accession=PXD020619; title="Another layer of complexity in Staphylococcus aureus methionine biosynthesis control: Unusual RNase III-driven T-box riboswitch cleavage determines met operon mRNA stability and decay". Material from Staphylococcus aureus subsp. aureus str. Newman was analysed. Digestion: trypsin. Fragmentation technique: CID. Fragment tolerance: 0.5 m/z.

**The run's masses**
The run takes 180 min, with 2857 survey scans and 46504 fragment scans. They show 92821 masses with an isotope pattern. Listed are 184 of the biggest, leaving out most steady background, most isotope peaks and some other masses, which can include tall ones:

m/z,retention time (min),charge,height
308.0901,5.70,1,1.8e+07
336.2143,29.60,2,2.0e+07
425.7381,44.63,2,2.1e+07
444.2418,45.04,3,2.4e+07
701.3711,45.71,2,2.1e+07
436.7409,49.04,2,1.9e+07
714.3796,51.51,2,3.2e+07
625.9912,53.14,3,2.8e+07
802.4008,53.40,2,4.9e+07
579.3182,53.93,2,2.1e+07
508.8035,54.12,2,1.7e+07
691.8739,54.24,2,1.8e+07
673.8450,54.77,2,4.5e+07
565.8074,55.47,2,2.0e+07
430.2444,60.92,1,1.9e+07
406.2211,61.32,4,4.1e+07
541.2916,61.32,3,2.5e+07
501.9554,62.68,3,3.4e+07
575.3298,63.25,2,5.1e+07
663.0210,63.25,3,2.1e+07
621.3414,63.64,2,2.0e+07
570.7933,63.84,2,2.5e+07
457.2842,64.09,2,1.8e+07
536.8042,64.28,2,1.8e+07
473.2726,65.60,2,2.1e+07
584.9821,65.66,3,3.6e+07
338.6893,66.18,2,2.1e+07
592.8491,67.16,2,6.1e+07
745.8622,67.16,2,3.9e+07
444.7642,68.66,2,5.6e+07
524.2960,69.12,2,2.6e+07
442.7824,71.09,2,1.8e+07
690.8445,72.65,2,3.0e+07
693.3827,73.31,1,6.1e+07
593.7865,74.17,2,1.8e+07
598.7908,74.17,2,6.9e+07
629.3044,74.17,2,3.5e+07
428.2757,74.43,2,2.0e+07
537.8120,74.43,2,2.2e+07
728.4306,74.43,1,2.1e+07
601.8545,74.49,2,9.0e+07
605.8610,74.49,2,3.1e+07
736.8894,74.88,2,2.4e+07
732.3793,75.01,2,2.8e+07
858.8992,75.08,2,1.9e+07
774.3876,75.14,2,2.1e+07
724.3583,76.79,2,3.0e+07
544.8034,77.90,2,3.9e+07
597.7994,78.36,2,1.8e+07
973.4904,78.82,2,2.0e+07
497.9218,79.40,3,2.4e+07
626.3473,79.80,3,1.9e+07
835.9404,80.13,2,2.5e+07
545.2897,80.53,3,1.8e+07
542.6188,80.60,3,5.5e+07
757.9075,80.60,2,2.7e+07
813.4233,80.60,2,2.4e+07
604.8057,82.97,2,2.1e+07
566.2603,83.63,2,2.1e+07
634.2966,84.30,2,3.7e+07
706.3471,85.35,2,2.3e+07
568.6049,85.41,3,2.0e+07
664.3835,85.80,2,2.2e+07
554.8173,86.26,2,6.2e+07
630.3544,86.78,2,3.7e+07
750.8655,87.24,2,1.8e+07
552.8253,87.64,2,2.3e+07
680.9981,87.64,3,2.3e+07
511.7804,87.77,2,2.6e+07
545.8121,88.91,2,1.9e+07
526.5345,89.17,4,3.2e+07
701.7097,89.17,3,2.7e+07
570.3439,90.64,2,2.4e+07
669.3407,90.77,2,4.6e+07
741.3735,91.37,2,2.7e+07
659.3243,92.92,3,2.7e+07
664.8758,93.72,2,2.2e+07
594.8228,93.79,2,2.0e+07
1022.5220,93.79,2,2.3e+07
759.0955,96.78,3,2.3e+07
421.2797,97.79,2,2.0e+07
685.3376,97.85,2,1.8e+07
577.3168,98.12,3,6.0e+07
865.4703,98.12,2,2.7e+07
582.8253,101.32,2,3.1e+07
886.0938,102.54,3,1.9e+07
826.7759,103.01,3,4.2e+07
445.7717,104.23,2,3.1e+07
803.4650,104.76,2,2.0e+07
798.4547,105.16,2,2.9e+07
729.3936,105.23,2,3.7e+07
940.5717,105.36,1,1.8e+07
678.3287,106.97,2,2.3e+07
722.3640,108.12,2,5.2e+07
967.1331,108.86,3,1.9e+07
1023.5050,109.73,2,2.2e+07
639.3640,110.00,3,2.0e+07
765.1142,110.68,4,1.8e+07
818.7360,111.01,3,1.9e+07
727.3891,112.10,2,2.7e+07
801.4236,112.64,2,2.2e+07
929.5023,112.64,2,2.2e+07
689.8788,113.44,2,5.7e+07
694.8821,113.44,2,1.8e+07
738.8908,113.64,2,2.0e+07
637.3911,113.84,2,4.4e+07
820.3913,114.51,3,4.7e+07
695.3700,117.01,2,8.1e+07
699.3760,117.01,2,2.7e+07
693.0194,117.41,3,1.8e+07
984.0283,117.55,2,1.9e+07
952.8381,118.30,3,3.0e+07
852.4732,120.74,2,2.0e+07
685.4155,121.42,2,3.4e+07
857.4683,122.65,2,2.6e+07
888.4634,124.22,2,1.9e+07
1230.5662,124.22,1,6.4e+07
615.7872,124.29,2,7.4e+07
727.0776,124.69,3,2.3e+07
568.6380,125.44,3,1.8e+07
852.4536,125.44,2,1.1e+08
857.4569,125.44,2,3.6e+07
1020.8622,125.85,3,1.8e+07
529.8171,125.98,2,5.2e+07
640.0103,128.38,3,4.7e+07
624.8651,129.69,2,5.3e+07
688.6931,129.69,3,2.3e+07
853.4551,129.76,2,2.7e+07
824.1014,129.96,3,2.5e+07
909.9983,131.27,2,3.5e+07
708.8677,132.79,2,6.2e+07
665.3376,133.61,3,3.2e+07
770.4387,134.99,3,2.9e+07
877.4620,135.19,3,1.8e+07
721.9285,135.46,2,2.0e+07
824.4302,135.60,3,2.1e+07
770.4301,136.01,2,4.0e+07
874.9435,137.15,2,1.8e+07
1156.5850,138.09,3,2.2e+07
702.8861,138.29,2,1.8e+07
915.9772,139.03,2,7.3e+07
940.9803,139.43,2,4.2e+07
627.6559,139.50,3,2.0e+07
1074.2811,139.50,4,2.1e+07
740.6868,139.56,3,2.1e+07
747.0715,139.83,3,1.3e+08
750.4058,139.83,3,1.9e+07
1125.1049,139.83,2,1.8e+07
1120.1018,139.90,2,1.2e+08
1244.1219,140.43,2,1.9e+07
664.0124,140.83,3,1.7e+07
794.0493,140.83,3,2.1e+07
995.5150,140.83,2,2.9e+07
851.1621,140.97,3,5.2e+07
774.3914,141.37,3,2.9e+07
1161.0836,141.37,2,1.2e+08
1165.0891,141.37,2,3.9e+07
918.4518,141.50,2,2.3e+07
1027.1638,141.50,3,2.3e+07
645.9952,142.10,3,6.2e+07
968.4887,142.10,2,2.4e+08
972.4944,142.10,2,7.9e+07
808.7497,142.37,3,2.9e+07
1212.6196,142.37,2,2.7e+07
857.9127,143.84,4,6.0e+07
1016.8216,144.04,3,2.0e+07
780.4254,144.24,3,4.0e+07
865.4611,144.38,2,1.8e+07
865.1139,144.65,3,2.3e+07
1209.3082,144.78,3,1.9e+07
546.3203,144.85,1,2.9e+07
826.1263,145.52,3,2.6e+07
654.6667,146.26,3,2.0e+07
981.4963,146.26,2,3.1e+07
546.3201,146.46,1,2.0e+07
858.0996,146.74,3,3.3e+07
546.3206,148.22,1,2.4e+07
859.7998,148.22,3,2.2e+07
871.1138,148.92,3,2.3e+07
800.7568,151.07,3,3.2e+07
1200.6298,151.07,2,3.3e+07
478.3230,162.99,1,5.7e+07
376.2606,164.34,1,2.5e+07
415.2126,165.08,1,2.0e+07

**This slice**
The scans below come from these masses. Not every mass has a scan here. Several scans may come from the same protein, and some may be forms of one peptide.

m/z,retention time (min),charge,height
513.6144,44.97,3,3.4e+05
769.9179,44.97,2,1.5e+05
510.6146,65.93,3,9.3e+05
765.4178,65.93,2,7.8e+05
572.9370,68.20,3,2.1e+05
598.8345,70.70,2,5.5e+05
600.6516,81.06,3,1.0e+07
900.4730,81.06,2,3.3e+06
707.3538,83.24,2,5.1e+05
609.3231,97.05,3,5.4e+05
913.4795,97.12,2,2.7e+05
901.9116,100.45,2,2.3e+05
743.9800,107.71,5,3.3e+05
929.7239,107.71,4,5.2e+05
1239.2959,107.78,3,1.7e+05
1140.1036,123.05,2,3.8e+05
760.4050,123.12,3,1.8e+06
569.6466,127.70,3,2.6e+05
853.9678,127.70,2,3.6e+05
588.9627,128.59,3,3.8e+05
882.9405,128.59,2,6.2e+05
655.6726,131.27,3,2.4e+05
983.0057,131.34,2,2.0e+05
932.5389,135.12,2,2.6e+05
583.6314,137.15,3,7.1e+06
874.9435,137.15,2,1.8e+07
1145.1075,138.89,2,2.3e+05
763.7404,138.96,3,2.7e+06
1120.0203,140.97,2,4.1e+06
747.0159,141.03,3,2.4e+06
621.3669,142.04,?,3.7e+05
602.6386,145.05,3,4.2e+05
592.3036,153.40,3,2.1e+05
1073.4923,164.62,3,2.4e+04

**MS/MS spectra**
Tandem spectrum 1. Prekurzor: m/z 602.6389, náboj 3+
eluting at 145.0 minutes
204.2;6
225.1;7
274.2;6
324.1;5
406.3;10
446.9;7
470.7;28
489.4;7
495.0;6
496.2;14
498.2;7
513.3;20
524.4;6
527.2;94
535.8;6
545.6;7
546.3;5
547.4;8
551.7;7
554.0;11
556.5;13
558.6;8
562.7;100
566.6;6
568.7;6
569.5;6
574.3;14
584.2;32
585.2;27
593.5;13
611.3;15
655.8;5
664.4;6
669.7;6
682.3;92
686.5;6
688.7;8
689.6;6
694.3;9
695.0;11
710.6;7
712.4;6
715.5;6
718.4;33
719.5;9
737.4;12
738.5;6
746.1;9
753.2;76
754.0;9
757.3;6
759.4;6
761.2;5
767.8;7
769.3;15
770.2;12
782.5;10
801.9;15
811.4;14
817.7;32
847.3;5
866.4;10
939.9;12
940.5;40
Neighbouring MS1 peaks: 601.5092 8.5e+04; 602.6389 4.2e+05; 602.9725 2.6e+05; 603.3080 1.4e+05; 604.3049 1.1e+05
Explained peaks:
  204.2 y2
  274.2 a2
  470.7 b8 2+
  496.2 y4
  498.2 y9 2+
  527.2 b9 2+
  554.0 b10-H2O 2+ or y10-H2O 2+
  562.7 y10 2+ or b10 2+
  611.3 y5
  682.3 y6
  737.4 b13 2+
  753.2 y7 or y14 2+
  801.9 b14 2+
  811.4 b7
  866.4 y8
  940.5 b8
Proposed sequence: (cam)-MIAPVLEELAADYEGK (0.45) / MIAPVLE(cam)ELAADYEGK (0.10)
The fragments leave the site open.

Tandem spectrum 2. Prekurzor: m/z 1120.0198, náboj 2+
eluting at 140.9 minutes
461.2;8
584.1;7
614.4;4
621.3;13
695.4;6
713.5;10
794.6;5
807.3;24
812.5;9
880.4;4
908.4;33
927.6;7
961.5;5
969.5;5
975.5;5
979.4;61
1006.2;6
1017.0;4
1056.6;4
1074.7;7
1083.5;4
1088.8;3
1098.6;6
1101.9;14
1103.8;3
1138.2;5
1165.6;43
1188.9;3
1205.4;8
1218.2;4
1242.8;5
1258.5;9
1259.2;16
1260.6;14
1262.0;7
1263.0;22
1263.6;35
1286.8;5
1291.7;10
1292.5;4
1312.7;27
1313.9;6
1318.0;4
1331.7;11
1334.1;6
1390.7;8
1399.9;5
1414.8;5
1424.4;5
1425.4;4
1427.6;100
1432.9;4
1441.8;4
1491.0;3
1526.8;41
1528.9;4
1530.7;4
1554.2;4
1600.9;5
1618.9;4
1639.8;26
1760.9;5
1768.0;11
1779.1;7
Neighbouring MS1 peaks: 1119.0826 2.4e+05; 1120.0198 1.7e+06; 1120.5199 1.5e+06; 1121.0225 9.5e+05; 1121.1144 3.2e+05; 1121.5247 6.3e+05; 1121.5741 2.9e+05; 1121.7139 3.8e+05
Explained peaks:
  461.2 y4
  621.3 y5
  695.4 b7-H2O
  713.5 b7
  794.6 b8-H2O
  807.3 y6
  812.5 b8
  908.4 y7
  927.6 b9
  961.5 y8-H2O
  979.4 y8
  1006.2 y17 2+
  1056.6 b10-H2O
  1074.7 b10
  1165.6 y9
  1242.8 b11-H2O
  1260.6 b11
  1312.7 y10
  1331.7 b12
  1414.8 b13-H2O
  1427.6 y11
  1432.9 b13
  1526.8 y12
  1600.9 b14-H2O
  1618.9 b14
  1639.8 y13
  1760.9 b15-H2O
  1768.0 y14
Proposed sequence: VESGVQLVDFWATWC(cam)GPC(cam)K (0.99)

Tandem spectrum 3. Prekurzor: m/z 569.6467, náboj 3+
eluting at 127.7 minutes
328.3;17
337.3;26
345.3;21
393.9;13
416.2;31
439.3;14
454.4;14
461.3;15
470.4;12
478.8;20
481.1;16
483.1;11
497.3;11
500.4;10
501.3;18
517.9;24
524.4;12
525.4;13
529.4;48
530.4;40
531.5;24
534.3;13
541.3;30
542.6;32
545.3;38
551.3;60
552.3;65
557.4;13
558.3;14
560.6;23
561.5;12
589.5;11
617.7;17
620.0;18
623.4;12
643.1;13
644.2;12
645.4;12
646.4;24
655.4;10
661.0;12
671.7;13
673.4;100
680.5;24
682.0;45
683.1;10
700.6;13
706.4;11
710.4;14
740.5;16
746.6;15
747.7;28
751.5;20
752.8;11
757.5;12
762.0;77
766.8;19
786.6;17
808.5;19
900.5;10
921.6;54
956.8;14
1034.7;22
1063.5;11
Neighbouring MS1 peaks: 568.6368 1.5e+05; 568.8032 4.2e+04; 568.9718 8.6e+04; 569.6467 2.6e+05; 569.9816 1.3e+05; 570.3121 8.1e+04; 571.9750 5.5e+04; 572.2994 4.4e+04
Explained peaks:
  328.3 y3-NH3
  337.3 y6 2+
  345.3 y3
  393.9 y7 2+
  416.2 y4
  461.3 b9 2+
  478.8 y9 2+
  517.9 b10 2+
  542.6 y10 2+
  545.3 y5
  552.3 b5
  623.4 b6
  646.4 b12 2+
  655.4 y6-H2O
  673.4 y6
  680.5 y13 2+
  682.0 b13 2+
  710.4 b14 2+
  751.5 b7
  762.0 y14 2+
  786.6 y7
  808.5 b8
  921.6 b9
  1034.7 b10
Proposed sequence: ALYGFAQGLIQEAGIR (0.99)

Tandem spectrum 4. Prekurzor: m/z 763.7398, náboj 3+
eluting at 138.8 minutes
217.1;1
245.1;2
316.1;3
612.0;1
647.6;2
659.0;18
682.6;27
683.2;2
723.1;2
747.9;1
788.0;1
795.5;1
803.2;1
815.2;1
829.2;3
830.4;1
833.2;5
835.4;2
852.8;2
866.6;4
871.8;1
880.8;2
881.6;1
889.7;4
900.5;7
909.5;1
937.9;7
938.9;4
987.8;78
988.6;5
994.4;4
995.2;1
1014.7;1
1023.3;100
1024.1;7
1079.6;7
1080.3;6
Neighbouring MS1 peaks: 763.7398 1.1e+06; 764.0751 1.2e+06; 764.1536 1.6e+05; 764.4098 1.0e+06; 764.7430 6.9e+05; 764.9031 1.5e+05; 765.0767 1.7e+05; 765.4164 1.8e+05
Explained peaks:
  316.1 b3
  659.0 y18 3+
  682.6 y19 3+
  833.2 y15 2+
  889.7 y16 2+
  987.8 y18 2+
  1023.3 y19 2+
  1079.6 y20 2+
Proposed sequence: MIAPVLEELAADYEGKADILK (0.90)

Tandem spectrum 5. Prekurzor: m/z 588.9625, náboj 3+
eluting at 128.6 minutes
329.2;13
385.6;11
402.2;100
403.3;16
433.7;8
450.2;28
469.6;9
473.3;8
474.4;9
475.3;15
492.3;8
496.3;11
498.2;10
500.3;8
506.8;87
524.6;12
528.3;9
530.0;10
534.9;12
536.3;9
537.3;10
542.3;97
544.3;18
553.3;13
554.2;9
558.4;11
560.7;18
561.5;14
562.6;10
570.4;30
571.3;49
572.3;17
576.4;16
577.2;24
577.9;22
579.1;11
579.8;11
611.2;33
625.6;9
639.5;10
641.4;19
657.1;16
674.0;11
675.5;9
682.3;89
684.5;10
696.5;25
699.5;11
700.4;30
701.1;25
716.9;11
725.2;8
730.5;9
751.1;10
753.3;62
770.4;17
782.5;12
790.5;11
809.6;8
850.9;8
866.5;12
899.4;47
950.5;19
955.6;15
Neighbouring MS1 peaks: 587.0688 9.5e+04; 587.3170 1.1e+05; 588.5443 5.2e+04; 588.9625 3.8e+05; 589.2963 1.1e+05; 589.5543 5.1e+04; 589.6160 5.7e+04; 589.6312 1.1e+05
Explained peaks:
  433.7 y8 2+
  496.3 y4
  498.2 y9 2+
  500.3 a5
  506.8 b9 2+
  528.3 b5
  542.3 b10 2+
  577.9 b11 2+
  611.2 y5
  641.4 b6
  682.3 y6
  716.9 b13 2+
  753.3 y7
  770.4 b7
  809.6 y15 2+
  899.4 b8
Proposed sequence: M(ox)IAPVLEELAADYEGK (0.95)

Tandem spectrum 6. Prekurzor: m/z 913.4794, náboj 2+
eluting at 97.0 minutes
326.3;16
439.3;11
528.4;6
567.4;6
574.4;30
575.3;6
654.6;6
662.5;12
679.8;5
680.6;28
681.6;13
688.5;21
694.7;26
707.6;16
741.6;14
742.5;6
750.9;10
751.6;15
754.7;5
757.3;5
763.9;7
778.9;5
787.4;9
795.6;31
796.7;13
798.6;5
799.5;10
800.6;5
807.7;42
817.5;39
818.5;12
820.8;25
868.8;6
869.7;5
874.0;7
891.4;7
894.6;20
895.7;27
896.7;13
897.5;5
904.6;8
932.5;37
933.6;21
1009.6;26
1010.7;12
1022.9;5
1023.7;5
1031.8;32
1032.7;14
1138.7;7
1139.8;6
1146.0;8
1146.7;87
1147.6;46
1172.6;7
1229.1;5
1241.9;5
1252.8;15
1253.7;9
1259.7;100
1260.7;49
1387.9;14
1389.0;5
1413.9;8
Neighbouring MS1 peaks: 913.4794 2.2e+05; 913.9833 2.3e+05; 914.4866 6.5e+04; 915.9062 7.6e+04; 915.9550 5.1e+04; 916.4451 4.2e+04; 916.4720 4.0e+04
Explained peaks:
  326.3 b3
  439.3 b4
  567.4 b5
  574.4 y6
  575.3 y6 13C
  662.5 b6-H2O
  680.6 b6
  681.6 b6 13C
  688.5 y7
  694.7 y13 2+
  750.9 y14 2+
  795.6 b7
  796.7 b7 13C
  798.6 y15-H2O 2+
  799.5 y8-H2O
  800.6 y8-H2O 13C
  807.7 y15 2+
  817.5 y8
  818.5 y8 13C
  894.6 b8
  904.6 p-H2O 2+
  932.5 y9
  933.6 y9 13C
  1009.6 b9
  1010.7 b9 13C
  1031.8 y10
  1032.7 y10 13C
  1138.7 b10
  1139.8 b10 13C
  1146.7 y11
  1147.6 y11 13C
  1252.8 b11
  1253.7 b11 13C
  1259.7 y12
  1260.7 y12 13C
  1387.9 y13
  1389.0 y13 13C
Proposed sequence: (+26)-ADILKLDVDENPSTAAK (0.75)

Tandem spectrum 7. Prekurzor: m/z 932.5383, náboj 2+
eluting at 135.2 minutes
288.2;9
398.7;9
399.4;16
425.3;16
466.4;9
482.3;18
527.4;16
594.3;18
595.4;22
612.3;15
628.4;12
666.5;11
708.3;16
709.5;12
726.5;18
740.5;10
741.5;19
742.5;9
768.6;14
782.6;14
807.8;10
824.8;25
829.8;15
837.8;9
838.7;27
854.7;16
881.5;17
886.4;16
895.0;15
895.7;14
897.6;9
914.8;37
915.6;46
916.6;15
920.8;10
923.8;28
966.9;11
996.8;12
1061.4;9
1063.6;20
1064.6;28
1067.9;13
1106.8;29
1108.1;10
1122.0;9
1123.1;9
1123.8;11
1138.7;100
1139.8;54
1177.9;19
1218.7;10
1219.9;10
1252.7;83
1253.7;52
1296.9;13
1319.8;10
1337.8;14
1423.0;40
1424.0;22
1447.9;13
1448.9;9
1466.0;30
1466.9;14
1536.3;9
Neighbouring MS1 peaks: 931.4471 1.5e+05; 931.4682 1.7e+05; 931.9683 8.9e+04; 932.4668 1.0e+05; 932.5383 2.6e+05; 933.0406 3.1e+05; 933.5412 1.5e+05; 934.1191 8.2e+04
Explained peaks:
  399.4 y4
  425.3 b4-NH3
  482.3 b5-NH3
  527.4 y5
  595.4 b6-NH3
  628.4 y6
  726.5 b7
  741.5 y7
  742.5 y7 13C
  768.6 y14 2+
  838.7 b15 2+
  923.8 p-H2O 2+
  1123.8 b10
  1138.7 y10
  1139.8 y10 13C
  1252.7 y11
  1253.7 y11 13C
  1319.8 b12-H2O
  1337.8 b12
  1423.0 y13
  1424.0 y13 13C
  1447.9 b13-H2O
  1466.0 b13
  1466.9 b13 13C
Proposed sequence: QSIIGINPNWLTKPILG (0.99)

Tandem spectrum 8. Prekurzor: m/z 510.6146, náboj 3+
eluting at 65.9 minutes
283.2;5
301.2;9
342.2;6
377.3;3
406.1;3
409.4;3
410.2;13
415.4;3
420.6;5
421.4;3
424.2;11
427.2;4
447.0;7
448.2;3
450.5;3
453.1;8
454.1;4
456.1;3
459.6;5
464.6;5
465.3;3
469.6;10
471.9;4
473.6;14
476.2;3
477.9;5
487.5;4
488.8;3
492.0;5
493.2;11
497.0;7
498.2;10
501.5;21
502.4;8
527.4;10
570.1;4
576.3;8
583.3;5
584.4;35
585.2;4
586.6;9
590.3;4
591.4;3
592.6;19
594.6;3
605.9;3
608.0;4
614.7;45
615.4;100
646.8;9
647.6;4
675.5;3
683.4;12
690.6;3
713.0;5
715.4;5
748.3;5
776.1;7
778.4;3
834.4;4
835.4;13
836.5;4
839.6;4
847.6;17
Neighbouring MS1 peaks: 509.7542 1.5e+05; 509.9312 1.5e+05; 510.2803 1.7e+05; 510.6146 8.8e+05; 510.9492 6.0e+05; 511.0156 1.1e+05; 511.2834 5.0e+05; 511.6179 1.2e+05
Explained peaks:
  283.2 b3-H2O
  301.2 b3
  424.2 b8 2+
  473.6 b9 2+
  493.2 b10-H2O 2+
  527.4 y4
  584.4 y5
  615.4 y11 2+
  683.4 y6
  847.6 b8
Proposed sequence: DGQPVDK(+8)VVGFQPK(+8) (0.99)

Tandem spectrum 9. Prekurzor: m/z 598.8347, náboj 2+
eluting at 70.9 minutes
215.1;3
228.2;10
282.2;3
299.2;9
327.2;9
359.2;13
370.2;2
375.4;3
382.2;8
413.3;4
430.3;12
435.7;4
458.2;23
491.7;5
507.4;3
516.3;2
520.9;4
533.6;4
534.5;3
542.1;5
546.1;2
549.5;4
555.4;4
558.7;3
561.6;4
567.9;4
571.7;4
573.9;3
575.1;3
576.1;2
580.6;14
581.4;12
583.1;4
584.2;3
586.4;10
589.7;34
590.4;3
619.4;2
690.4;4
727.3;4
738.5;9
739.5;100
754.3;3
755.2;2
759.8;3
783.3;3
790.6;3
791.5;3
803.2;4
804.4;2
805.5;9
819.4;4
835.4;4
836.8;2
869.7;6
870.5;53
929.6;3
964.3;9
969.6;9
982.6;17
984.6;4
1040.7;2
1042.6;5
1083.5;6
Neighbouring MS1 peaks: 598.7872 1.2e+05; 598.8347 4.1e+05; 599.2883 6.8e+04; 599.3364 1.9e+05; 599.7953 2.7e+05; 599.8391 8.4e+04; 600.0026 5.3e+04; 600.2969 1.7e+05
Explained peaks:
  228.2 b3
  299.2 a4
  327.2 b4
  370.2 y7 2+
  430.3 a5
  458.2 b5
  520.9 y10 2+
  589.7 p-H2O 2+
  739.5 y7
  870.5 y8
  929.6 b10
  969.6 y9
  1040.7 y10
  1042.6 b11
Proposed sequence: VGAVMPSGMVIK(+8) (0.99)

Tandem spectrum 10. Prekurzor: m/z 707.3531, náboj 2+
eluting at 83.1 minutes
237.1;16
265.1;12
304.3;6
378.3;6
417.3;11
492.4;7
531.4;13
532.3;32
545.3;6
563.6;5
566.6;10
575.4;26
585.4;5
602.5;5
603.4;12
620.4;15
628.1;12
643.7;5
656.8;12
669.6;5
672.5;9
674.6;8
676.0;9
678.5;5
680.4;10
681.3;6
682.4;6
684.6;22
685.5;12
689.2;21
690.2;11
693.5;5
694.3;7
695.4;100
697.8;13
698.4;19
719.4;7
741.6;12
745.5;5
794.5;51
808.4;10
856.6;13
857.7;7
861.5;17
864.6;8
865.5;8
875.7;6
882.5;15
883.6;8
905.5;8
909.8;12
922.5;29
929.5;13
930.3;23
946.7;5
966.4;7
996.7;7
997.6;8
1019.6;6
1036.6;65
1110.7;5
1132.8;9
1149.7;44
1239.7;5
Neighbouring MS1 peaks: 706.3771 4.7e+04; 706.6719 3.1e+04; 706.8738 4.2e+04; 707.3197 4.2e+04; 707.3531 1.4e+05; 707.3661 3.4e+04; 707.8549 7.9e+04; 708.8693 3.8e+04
Explained peaks:
  237.1 a2
  265.1 b2
  304.3 y2
  378.3 b3
  417.3 y3
  492.4 b4
  532.3 y4
  575.4 y9 2+
  602.5 b5-H2O
  603.4 b5-NH3
  620.4 b5
  678.5 y5-NH3
  695.4 y5
  698.4 p-H2O 2+
  719.4 b6
  794.5 y6
  882.5 b7
  883.6 b7 13C
  905.5 y7-NH3
  922.5 y7
  997.6 b8
  1019.6 y8-NH3
  1036.6 y8
  1110.7 b9
  1149.7 y9
  1239.7 b10
Proposed sequence: TYLNQVYDIER (0.99)

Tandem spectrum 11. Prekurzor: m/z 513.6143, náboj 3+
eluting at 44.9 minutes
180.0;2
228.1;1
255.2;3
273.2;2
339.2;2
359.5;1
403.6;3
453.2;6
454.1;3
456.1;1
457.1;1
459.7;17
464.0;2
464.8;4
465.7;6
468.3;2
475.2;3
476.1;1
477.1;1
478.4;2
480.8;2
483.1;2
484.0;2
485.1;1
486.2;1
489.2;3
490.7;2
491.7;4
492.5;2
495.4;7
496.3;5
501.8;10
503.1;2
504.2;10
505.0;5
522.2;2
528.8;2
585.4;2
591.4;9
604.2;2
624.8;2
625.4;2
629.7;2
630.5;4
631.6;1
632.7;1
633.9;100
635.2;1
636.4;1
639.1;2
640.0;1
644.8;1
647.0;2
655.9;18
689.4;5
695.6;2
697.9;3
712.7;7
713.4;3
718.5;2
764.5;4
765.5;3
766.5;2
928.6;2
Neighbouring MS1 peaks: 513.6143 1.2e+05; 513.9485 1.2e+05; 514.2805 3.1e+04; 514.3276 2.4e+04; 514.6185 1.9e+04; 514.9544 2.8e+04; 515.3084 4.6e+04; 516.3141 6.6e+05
Explained peaks:
  255.2 b3-H2O
  464.8 y8 2+
  483.1 b5
  489.2 y4
  528.8 y9 2+
  585.4 y10 2+
  633.9 y11 2+
  697.9 y12 2+
Proposed sequence: GSQPLKPLNDSNLR (0.99)

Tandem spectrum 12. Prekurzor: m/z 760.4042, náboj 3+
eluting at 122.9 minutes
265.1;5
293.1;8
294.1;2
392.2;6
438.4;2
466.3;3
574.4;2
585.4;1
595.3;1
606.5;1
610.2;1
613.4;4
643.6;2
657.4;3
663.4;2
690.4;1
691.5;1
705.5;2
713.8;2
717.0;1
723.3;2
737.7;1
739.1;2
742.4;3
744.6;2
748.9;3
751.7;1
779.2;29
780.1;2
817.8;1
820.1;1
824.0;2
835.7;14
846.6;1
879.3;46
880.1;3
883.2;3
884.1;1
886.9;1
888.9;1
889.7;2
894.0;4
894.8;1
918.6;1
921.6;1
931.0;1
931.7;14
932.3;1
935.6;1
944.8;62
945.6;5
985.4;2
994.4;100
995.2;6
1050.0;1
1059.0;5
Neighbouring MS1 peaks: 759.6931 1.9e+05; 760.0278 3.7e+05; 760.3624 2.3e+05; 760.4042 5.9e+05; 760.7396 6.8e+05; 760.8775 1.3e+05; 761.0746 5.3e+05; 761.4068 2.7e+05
Explained peaks:
  265.1 a2
  293.1 b2
  392.2 b3
  574.4 b10 2+
  779.2 y14 2+
  835.7 y15 2+
  879.3 y16 2+
  944.8 y17 2+
  994.4 y18 2+
Proposed sequence: YEVMSIPTLIVFKDGQPVDK (0.99)

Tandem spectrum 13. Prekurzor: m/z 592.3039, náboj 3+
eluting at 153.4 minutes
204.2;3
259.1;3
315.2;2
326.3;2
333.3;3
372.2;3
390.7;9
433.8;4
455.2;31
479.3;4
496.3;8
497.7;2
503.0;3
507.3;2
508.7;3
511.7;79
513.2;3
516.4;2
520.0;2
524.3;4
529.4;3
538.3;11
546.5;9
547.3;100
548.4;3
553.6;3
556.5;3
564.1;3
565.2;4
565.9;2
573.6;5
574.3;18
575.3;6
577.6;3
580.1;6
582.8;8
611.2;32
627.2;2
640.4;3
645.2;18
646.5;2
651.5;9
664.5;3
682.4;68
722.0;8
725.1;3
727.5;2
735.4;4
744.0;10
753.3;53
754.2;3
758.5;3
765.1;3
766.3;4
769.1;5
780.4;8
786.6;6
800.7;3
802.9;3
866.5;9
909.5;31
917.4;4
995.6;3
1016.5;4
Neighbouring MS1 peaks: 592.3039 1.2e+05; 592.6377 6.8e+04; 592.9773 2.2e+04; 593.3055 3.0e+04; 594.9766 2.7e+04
Relative to scan 5, this peptide measures about 10.02 Da heavier. The peaks in common include scan 5's y4, y5, y6, y7 and y8 2+. Shifted by that mass, divided by the ion's charge: that scan's b5 to 538.3, b6 to 651.5, b7 to 780.4, b8 to 909.5, b9 2+ to 511.7.
Explained peaks:
  204.2 y2
  315.2 y3-H2O
  333.3 y3
  390.7 b7 2+
  433.8 y8 2+
  455.2 b8 2+
  496.3 y4
  511.7 b9 2+
  538.3 b5
  547.3 b10 2+
  582.8 b11 2+
  611.2 y5
  640.4 b12 2+
  651.5 b6
  682.4 y6
  722.0 b13 2+
  735.4 y7-H2O
  744.0 y14-H2O 2+
  753.3 y7
  754.2 y7 13C
  780.4 b7
  866.5 y8
  909.5 b8
Proposed sequence: (+26)-MIAPVLEELAADYEGK (0.70)

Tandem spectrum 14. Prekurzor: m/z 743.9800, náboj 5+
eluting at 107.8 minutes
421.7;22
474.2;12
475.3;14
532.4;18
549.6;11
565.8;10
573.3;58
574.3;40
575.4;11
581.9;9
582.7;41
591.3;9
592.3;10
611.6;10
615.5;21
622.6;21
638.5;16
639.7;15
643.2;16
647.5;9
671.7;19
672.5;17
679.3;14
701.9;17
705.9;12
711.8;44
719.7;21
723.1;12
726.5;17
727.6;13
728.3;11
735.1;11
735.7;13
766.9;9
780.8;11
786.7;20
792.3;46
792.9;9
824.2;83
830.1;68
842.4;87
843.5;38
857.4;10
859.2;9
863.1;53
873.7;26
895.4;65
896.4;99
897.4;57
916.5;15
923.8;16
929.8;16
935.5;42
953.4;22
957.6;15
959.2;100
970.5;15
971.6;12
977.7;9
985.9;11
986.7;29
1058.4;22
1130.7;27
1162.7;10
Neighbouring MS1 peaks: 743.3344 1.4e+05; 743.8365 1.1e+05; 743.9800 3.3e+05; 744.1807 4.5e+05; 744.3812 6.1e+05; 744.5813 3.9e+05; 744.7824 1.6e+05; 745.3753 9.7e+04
Explained peaks:
  532.4 y5
  615.5 y12 2+
  711.8 b20 3+
  728.3 y7-NH3
  766.9 b14 2+
  824.2 b15 2+
  830.1 b23 3+
  842.4 y8
  843.5 y8 13C
  863.1 b24 3+
  873.7 b16 2+
  935.5 b26 3+
  957.6 y18 2+
  959.2 b18 2+
  970.5 y10
  971.6 y10 13C
  985.9 y19 2+
Proposed sequence: DKHPDADKLSVLNVNVGNDTLQIVC(cam)GAPNVEAGQK (0.90)

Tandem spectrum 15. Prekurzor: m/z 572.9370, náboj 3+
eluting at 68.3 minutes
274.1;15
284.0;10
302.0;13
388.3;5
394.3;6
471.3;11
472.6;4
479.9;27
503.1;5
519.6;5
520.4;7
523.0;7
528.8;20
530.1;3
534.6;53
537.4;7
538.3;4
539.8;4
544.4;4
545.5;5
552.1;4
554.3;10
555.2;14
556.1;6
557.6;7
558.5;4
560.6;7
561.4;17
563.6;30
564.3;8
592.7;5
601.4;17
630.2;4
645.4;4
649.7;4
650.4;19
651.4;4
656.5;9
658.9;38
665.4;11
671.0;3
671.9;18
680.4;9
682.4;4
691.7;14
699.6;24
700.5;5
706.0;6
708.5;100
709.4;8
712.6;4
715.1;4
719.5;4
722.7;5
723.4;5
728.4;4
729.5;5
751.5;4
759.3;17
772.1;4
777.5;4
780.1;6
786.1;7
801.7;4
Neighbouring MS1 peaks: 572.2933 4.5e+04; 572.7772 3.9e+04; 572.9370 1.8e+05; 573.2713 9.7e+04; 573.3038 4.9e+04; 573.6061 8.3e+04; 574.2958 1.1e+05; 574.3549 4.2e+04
Explained peaks:
  274.1 a2
  284.0 b2-H2O
  302.0 b2
  388.3 y3
  479.9 y8 2+
  534.6 b9 2+ or y13 3+
  601.4 y10 2+
  650.4 y5
  651.4 y5 13C
  656.5 b11-H2O 2+
  658.9 y11 2+
  665.4 b11 2+
  708.5 y12 2+
  759.3 b6
Proposed sequence: DWVDKDGNHFDQLK (0.99)

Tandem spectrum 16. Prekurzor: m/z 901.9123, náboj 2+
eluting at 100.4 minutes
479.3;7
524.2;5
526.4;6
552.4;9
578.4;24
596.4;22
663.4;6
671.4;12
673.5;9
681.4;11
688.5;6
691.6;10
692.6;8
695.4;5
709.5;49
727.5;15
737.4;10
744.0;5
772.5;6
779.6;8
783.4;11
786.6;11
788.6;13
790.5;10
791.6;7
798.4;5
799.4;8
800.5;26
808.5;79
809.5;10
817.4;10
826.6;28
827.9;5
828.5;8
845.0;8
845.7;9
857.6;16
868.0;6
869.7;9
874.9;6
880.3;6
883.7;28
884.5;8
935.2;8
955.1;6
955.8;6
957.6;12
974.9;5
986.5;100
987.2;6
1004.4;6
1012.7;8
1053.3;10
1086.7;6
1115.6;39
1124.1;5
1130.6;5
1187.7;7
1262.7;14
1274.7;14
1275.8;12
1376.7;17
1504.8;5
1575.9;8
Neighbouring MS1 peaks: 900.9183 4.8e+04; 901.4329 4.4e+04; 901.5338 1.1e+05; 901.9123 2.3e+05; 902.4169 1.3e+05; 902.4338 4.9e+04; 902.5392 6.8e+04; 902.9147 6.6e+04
Explained peaks:
  526.4 y4
  671.4 b6-NH3
  673.5 y5
  688.5 b6
  744.0 y12-H2O 2+
  799.4 b7-H2O
  800.5 b7-NH3 or y13-H2O 2+
  817.4 b7
  857.6 y14-H2O 2+
  986.5 y8
  1115.6 y9
  1130.6 b10
  1262.7 y10
  1376.7 y11
  1504.8 y12
Proposed sequence: ANLQNFEPSEFGYMR (0.99)

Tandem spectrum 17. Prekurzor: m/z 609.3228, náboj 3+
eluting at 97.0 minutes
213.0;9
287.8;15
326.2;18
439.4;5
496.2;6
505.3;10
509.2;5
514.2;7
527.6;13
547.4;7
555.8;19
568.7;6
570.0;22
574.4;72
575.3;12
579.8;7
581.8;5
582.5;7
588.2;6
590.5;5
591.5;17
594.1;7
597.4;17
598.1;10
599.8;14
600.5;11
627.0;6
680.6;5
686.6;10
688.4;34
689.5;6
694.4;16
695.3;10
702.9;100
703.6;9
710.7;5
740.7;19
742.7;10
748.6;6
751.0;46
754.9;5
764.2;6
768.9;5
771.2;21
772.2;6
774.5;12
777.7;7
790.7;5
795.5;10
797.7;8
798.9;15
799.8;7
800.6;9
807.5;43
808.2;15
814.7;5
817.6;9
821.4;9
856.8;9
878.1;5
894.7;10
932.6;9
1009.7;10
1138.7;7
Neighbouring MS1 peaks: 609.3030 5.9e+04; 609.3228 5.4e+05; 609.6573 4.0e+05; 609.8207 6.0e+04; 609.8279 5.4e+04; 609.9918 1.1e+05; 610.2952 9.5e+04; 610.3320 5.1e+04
Explained peaks:
  213.0 b2
  287.8 y6 2+
  326.2 b3
  439.4 b4
  505.3 b9 2+
  570.0 b10 2+
  574.4 y6
  575.3 y6 13C
  627.0 b11 2+
  680.6 b6
  688.4 y7
  689.5 y7 13C
  694.4 y13 2+
  751.0 y14 2+
  795.5 b7
  807.5 y15 2+
  817.6 y8
  894.7 b8
  932.6 y9
  1009.7 b9
  1138.7 b10
Proposed sequence: (+26)-ADILKLDVDENPSTAAK (0.75)

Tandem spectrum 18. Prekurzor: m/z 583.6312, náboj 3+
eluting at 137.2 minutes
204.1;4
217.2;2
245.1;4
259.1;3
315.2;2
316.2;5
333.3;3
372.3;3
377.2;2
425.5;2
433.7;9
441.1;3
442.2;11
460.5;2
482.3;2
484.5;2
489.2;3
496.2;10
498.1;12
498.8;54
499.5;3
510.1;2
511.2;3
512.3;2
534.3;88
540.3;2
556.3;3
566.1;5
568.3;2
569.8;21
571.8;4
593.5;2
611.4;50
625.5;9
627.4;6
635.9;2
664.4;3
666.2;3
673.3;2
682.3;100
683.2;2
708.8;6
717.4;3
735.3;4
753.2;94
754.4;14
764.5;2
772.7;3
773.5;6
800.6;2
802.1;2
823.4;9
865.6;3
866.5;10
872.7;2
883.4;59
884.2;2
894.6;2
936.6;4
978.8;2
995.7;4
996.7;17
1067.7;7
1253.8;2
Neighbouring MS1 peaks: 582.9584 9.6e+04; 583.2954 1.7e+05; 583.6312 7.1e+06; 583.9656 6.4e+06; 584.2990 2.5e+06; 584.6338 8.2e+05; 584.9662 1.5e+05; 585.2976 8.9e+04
Against scan 5, the neutral mass is about 15.99 Da lighter. Recurring here: scan 5's y4, y5, y6 and y9 2+. Moved by the same mass, divided by the ion's charge: scan 5's b6 to 625.5, b8 to 883.4, b10 2+ to 534.3, b11 2+ to 569.8.
Explained peaks:
  204.1 y2
  217.2 a2
  245.1 b2
  333.3 y3
  433.7 y8 2+ or b8-H2O 2+
  442.2 b8 2+
  496.2 y4
  498.1 y9 2+
  534.3 b10 2+
  569.8 b11 2+
  611.4 y5
  625.5 b6
  627.4 b12 2+
  664.4 y6-H2O
  682.3 y6
  683.2 y6 13C
  717.4 y13 2+
  735.3 y7-H2O
  753.2 y7 or y14 2+
  773.5 b14 2+
  866.5 y8
  883.4 b8
  995.7 y9
  996.7 b9
  1067.7 b10
  1253.8 b12
Proposed sequence: MIAPVLEELAADYEGK (0.99)

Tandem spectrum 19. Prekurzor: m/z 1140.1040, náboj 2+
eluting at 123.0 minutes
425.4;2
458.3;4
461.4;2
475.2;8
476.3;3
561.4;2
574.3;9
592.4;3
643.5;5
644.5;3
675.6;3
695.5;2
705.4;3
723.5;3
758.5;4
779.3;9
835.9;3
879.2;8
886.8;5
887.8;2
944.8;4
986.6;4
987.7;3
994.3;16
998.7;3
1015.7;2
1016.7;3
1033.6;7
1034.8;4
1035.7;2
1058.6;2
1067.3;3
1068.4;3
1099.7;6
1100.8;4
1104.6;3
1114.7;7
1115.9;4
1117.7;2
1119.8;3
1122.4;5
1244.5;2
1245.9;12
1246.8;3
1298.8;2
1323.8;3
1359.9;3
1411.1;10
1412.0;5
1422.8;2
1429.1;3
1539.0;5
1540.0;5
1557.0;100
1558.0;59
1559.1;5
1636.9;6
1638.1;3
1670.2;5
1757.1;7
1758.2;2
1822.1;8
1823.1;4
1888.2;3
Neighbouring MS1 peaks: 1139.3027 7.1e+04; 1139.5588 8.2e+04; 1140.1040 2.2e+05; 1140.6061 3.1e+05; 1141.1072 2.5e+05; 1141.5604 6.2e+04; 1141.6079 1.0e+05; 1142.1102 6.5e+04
The same neutral mass as scan 12, in a different charge state and at about the same time. The peaks in common include that scan's y14 2+, y16 2+, y17 2+ and y18 2+.
Explained peaks:
  458.3 y4
  592.4 b5-H2O
  643.5 y6
  695.5 a6
  705.4 b6-H2O
  723.5 b6
  758.5 y7
  779.3 y14 2+
  879.2 y16 2+
  944.8 y17 2+
  994.3 y18 2+
  1015.7 y9-H2O
  1033.6 y9
  1114.7 y10-H2O
  1115.9 y10-H2O 13C
  1119.8 a10
  1245.9 y11
  1246.8 b11
  1539.0 y14-H2O
  1540.0 y14-NH3
  1557.0 y14
  1558.0 y14 13C
  1636.9 b14
  1638.1 b14 13C
  1670.2 y15
  1757.1 y16
  1758.2 y16 13C
  1822.1 b16
  1823.1 b16 13C
  1888.2 y17
Proposed sequence: YEVMSIPTLIVFKDGQPVDK (0.99)

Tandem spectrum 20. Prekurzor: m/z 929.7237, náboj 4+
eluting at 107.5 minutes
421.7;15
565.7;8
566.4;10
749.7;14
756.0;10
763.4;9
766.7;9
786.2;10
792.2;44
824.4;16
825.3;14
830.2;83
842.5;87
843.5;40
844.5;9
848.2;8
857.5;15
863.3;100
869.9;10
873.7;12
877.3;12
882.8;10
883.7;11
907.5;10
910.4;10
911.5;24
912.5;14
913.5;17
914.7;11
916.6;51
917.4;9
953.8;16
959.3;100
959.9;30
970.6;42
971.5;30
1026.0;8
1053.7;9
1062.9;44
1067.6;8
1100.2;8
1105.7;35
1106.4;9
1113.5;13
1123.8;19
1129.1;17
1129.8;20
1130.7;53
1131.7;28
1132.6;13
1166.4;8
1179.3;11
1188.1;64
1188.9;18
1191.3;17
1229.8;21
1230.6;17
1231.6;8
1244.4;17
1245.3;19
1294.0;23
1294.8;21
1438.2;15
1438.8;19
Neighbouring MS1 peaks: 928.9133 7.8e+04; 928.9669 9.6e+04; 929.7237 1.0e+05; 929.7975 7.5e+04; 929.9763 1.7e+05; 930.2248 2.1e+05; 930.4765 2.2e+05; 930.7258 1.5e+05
Same neutral mass as scan 14, at another charge and at about the same time. The peaks in common include that scan's b16 2+, b18 2+, b23 3+, y8 and y10.
Explained peaks:
  749.7 b21 3+
  792.2 b22 3+
  830.2 b23 3+
  842.5 y8
  843.5 y8 13C
  873.7 b16 2+
  907.5 b8
  913.5 y9
  914.7 y9 13C
  916.6 b25 3+
  959.3 b18 2+
  970.6 y10
  971.5 y10 13C
  1123.8 b21 2+
  1130.7 y11
  1131.7 y11 13C
  1188.1 b22 2+
  1229.8 y12
  1230.6 y12 13C
  1244.4 b23 2+
  1294.0 b24 2+
  1438.2 b27 2+
Proposed sequence: DKHPDADKLSVLNVNVGNDTLQIVC(cam)GAPNVEAGQK (0.90)

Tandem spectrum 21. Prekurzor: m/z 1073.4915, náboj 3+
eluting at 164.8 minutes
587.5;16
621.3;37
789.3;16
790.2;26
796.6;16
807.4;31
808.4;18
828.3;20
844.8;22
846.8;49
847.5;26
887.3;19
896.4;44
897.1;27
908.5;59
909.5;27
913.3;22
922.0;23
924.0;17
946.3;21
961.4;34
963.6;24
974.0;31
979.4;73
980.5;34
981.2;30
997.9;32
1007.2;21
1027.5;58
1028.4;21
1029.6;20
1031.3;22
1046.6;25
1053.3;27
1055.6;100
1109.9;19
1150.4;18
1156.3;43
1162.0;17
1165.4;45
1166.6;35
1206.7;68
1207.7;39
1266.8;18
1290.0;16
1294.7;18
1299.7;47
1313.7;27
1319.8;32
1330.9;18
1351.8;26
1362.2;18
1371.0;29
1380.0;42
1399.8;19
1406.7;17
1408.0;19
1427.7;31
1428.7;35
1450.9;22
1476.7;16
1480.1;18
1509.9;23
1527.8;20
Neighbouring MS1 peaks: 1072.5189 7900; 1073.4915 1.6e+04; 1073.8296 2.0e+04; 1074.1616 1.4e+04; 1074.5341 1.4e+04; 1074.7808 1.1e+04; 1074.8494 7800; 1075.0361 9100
Against scan 2, this peptide measures about 979.43 Da heavier. Recurring here: that scan's y5, y6, y7, y9 and y11.
Explained peaks:
  621.3 y5
  789.3 y6-H2O
  807.4 y6
  808.4 y6 13C
  846.8 b16 2+
  896.4 b17 2+
  908.5 y7
  909.5 y7 13C
  961.4 b9-H2O or y8-H2O
  979.4 y8 or b9
  1027.5 b19 2+
  1156.3 b21 2+
  1165.4 y9
  1206.7 b22 2+
  1299.7 b23 2+
  1380.0 b24 2+
  1427.7 y11
  1509.9 y26 2+
  1527.8 b27-H2O 2+
Proposed sequence: VTDADFDSKVESGVQ(deam)LVDFWATWC(cam)GPC(cam)K (0.75)

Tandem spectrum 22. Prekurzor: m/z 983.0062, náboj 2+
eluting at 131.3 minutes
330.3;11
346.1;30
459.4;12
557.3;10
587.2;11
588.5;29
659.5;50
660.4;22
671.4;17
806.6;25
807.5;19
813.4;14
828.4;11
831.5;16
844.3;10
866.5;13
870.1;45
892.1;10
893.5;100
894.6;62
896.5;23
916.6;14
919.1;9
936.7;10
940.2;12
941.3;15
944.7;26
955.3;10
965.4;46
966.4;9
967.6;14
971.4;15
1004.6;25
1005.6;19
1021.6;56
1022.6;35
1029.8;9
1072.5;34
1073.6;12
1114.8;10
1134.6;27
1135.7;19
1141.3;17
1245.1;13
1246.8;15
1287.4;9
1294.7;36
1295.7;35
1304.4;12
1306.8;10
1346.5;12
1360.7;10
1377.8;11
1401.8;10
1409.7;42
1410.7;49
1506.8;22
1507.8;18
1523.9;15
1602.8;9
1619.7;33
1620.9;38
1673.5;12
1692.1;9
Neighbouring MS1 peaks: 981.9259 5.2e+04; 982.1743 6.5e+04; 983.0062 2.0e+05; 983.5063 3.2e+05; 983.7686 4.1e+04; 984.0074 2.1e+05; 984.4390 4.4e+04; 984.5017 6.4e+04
Explained peaks:
  346.1 y3
  459.4 y4
  588.5 y5
  659.5 y6
  660.4 y6 13C
  671.4 b6
  806.6 y7
  813.4 b7-H2O
  831.5 b7
  870.1 y15 2+
  893.5 y8
  894.6 y8 13C
  916.6 a8
  944.7 b8
  1004.6 y9-NH3
  1005.6 y9-NH3 13C
  1021.6 y9
  1022.6 y9 13C
  1072.5 b9
  1073.6 b9 13C
  1134.6 y10
  1135.7 y10 13C
  1294.7 y11
  1295.7 y11 13C
  1306.8 b11
  1360.7 b12-NH3
  1377.8 b12
  1409.7 y12
  1506.8 b13
  1507.8 b13 13C
  1602.8 b14-NH3
  1619.7 b14
  1620.9 b14 13C
Proposed sequence: IISELDC(cam)LQSFAEIAQK (0.99)

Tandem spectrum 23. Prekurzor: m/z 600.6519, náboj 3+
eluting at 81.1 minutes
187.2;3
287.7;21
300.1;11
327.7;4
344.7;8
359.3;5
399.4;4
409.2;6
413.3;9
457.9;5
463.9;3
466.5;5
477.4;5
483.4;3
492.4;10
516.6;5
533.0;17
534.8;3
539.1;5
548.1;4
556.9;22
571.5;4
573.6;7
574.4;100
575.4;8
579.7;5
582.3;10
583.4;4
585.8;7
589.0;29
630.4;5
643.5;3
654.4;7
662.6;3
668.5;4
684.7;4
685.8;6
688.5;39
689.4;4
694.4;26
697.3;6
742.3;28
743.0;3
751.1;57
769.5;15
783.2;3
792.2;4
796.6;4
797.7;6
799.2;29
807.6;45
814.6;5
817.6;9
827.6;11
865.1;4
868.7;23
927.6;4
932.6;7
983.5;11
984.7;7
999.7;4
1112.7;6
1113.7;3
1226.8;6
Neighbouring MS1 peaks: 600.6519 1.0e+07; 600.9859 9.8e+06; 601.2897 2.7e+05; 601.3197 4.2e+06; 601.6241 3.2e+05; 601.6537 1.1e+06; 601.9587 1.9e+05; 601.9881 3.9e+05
Explained peaks:
  187.2 b2
  287.7 y6 2+
  300.1 b3
  409.2 y8 2+
  413.3 b4
  477.4 y5
  492.4 b9 2+
  516.6 y10 2+
  533.0 y15-H2O 3+ or y15-NH3 3+
  556.9 b10 2+
  574.4 y6
  575.4 y6 13C
  630.4 y12 2+
  654.4 b6
  662.6 b12 2+
  688.5 y7
  689.4 y7 13C
  694.4 y13 2+
  742.3 y14-H2O 2+ or y14-NH3 2+
  751.1 y14 2+
  769.5 b7
  792.2 b15 2+
  807.6 y15 2+
  817.6 y8
  827.6 b16 2+
  865.1 y16 2+
  868.7 b8
  932.6 y9
  983.5 b9
  984.7 b9 13C
  1112.7 b10
  1113.7 b10 13C
  1226.8 b11
Proposed sequence: ADILKLDVDENPSTAAK (0.99)

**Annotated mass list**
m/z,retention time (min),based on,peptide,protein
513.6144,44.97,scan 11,GSQPLKPLNDSNLR,Inositol-1-monophosphatase family protein (A0A0H3K837)
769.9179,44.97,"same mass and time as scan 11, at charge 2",GSQPLKPLNDSNLR,Inositol-1-monophosphatase family protein (A0A0H3K837)
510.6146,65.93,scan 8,DGQPVDK(+8)VVGFQPK(+8),trxA
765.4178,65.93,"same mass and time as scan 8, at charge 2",DGQPVDK(+8)VVGFQPK(+8),trxA
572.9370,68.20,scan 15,DWVDKDGNHFDQLK,thyA
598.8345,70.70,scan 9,VGAVMPSGMVIK(+8),Uncharacterized protein (A0A0H3KDC8)
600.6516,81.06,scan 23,ADILKLDVDENPSTAAK,trxA
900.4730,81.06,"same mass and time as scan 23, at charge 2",ADILKLDVDENPSTAAK,trxA
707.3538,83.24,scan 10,TYLNQVYDIER,mutS
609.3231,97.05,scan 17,(+26)-ADILKLDVDENPSTAAK (uncertain),"trxA, if the peptide is right"
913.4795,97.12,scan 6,(+26)-ADILKLDVDENPSTAAK (uncertain),"trxA, if the peptide is right"
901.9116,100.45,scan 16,ANLQNFEPSEFGYMR,mutS
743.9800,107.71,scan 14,DKHPDADKLSVLNVNVGNDTLQIVC(cam)GAPNVEAGQK,Uncharacterized protein (A0A0H3KDC8)
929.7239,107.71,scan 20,DKHPDADKLSVLNVNVGNDTLQIVC(cam)GAPNVEAGQK,Uncharacterized protein (A0A0H3KDC8)
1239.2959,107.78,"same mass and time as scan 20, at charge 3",DKHPDADKLSVLNVNVGNDTLQIVC(cam)GAPNVEAGQK,Uncharacterized protein (A0A0H3KDC8)
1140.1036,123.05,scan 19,YEVMSIPTLIVFKDGQPVDK,trxA
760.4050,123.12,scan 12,YEVMSIPTLIVFKDGQPVDK,trxA
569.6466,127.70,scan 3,ALYGFAQGLIQEAGIR,Inositol-1-monophosphatase family protein (A0A0H3K837)
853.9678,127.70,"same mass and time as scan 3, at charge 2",ALYGFAQGLIQEAGIR,Inositol-1-monophosphatase family protein (A0A0H3K837)
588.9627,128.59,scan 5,M(ox)IAPVLEELAADYEGK,trxA
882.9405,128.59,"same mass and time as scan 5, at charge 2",M(ox)IAPVLEELAADYEGK,trxA
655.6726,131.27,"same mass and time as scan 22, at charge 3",IISELDC(cam)LQSFAEIAQK,mutS
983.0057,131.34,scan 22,IISELDC(cam)LQSFAEIAQK,mutS
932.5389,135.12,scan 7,QSIIGINPNWLTKPILG,Inositol-1-monophosphatase family protein (A0A0H3K837)
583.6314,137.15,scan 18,MIAPVLEELAADYEGK,trxA
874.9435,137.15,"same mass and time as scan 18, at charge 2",MIAPVLEELAADYEGK,trxA
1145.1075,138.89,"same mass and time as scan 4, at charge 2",MIAPVLEELAADYEGKADILK,trxA
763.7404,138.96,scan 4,MIAPVLEELAADYEGKADILK,trxA
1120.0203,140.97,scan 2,VESGVQLVDFWATWC(cam)GPC(cam)K,trxA
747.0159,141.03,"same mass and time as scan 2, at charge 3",VESGVQLVDFWATWC(cam)GPC(cam)K,trxA
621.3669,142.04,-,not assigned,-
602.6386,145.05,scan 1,(cam)-MIAPVLEELAADYEGK (only a guess),"trxA, if the peptide is right"
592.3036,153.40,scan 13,(+26)-MIAPVLEELAADYEGK (uncertain),"trxA, if the peptide is right"
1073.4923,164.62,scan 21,VTDADFDSKVESGVQ(deam)LVDFWATWC(cam)GPC(cam)K (uncertain),"trxA, if the peptide is right"

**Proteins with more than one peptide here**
- Scans 2, 4, 5, 8, 12, 18, 19 and 23: 6 peptides of Thioredoxin (trxA, P0A0K6). These scans cover residues 15-93 of its 104 residues. Scans 1, 6, 13, 17 and 21 may belong here too.
- Scans 3, 7 and 11: 3 peptides of Inositol-1-monophosphatase family protein (NWMN_0973, A0A0H3K837). These scans cover residues 2-17 and 135-165 of its 275 residues.
- Scans 9, 14 and 20: 2 peptides of Uncharacterized protein (NWMN_1635, A0A0H3KDC8). These scans cover residues 102-136 and 142-153 of its 198 residues.
- Scans 10, 16 and 22: 3 peptides of DNA mismatch repair protein MutS (mutS, A6QGJ4). These scans cover residues 325-335, 464-478 and 535-551 of its 872 residues.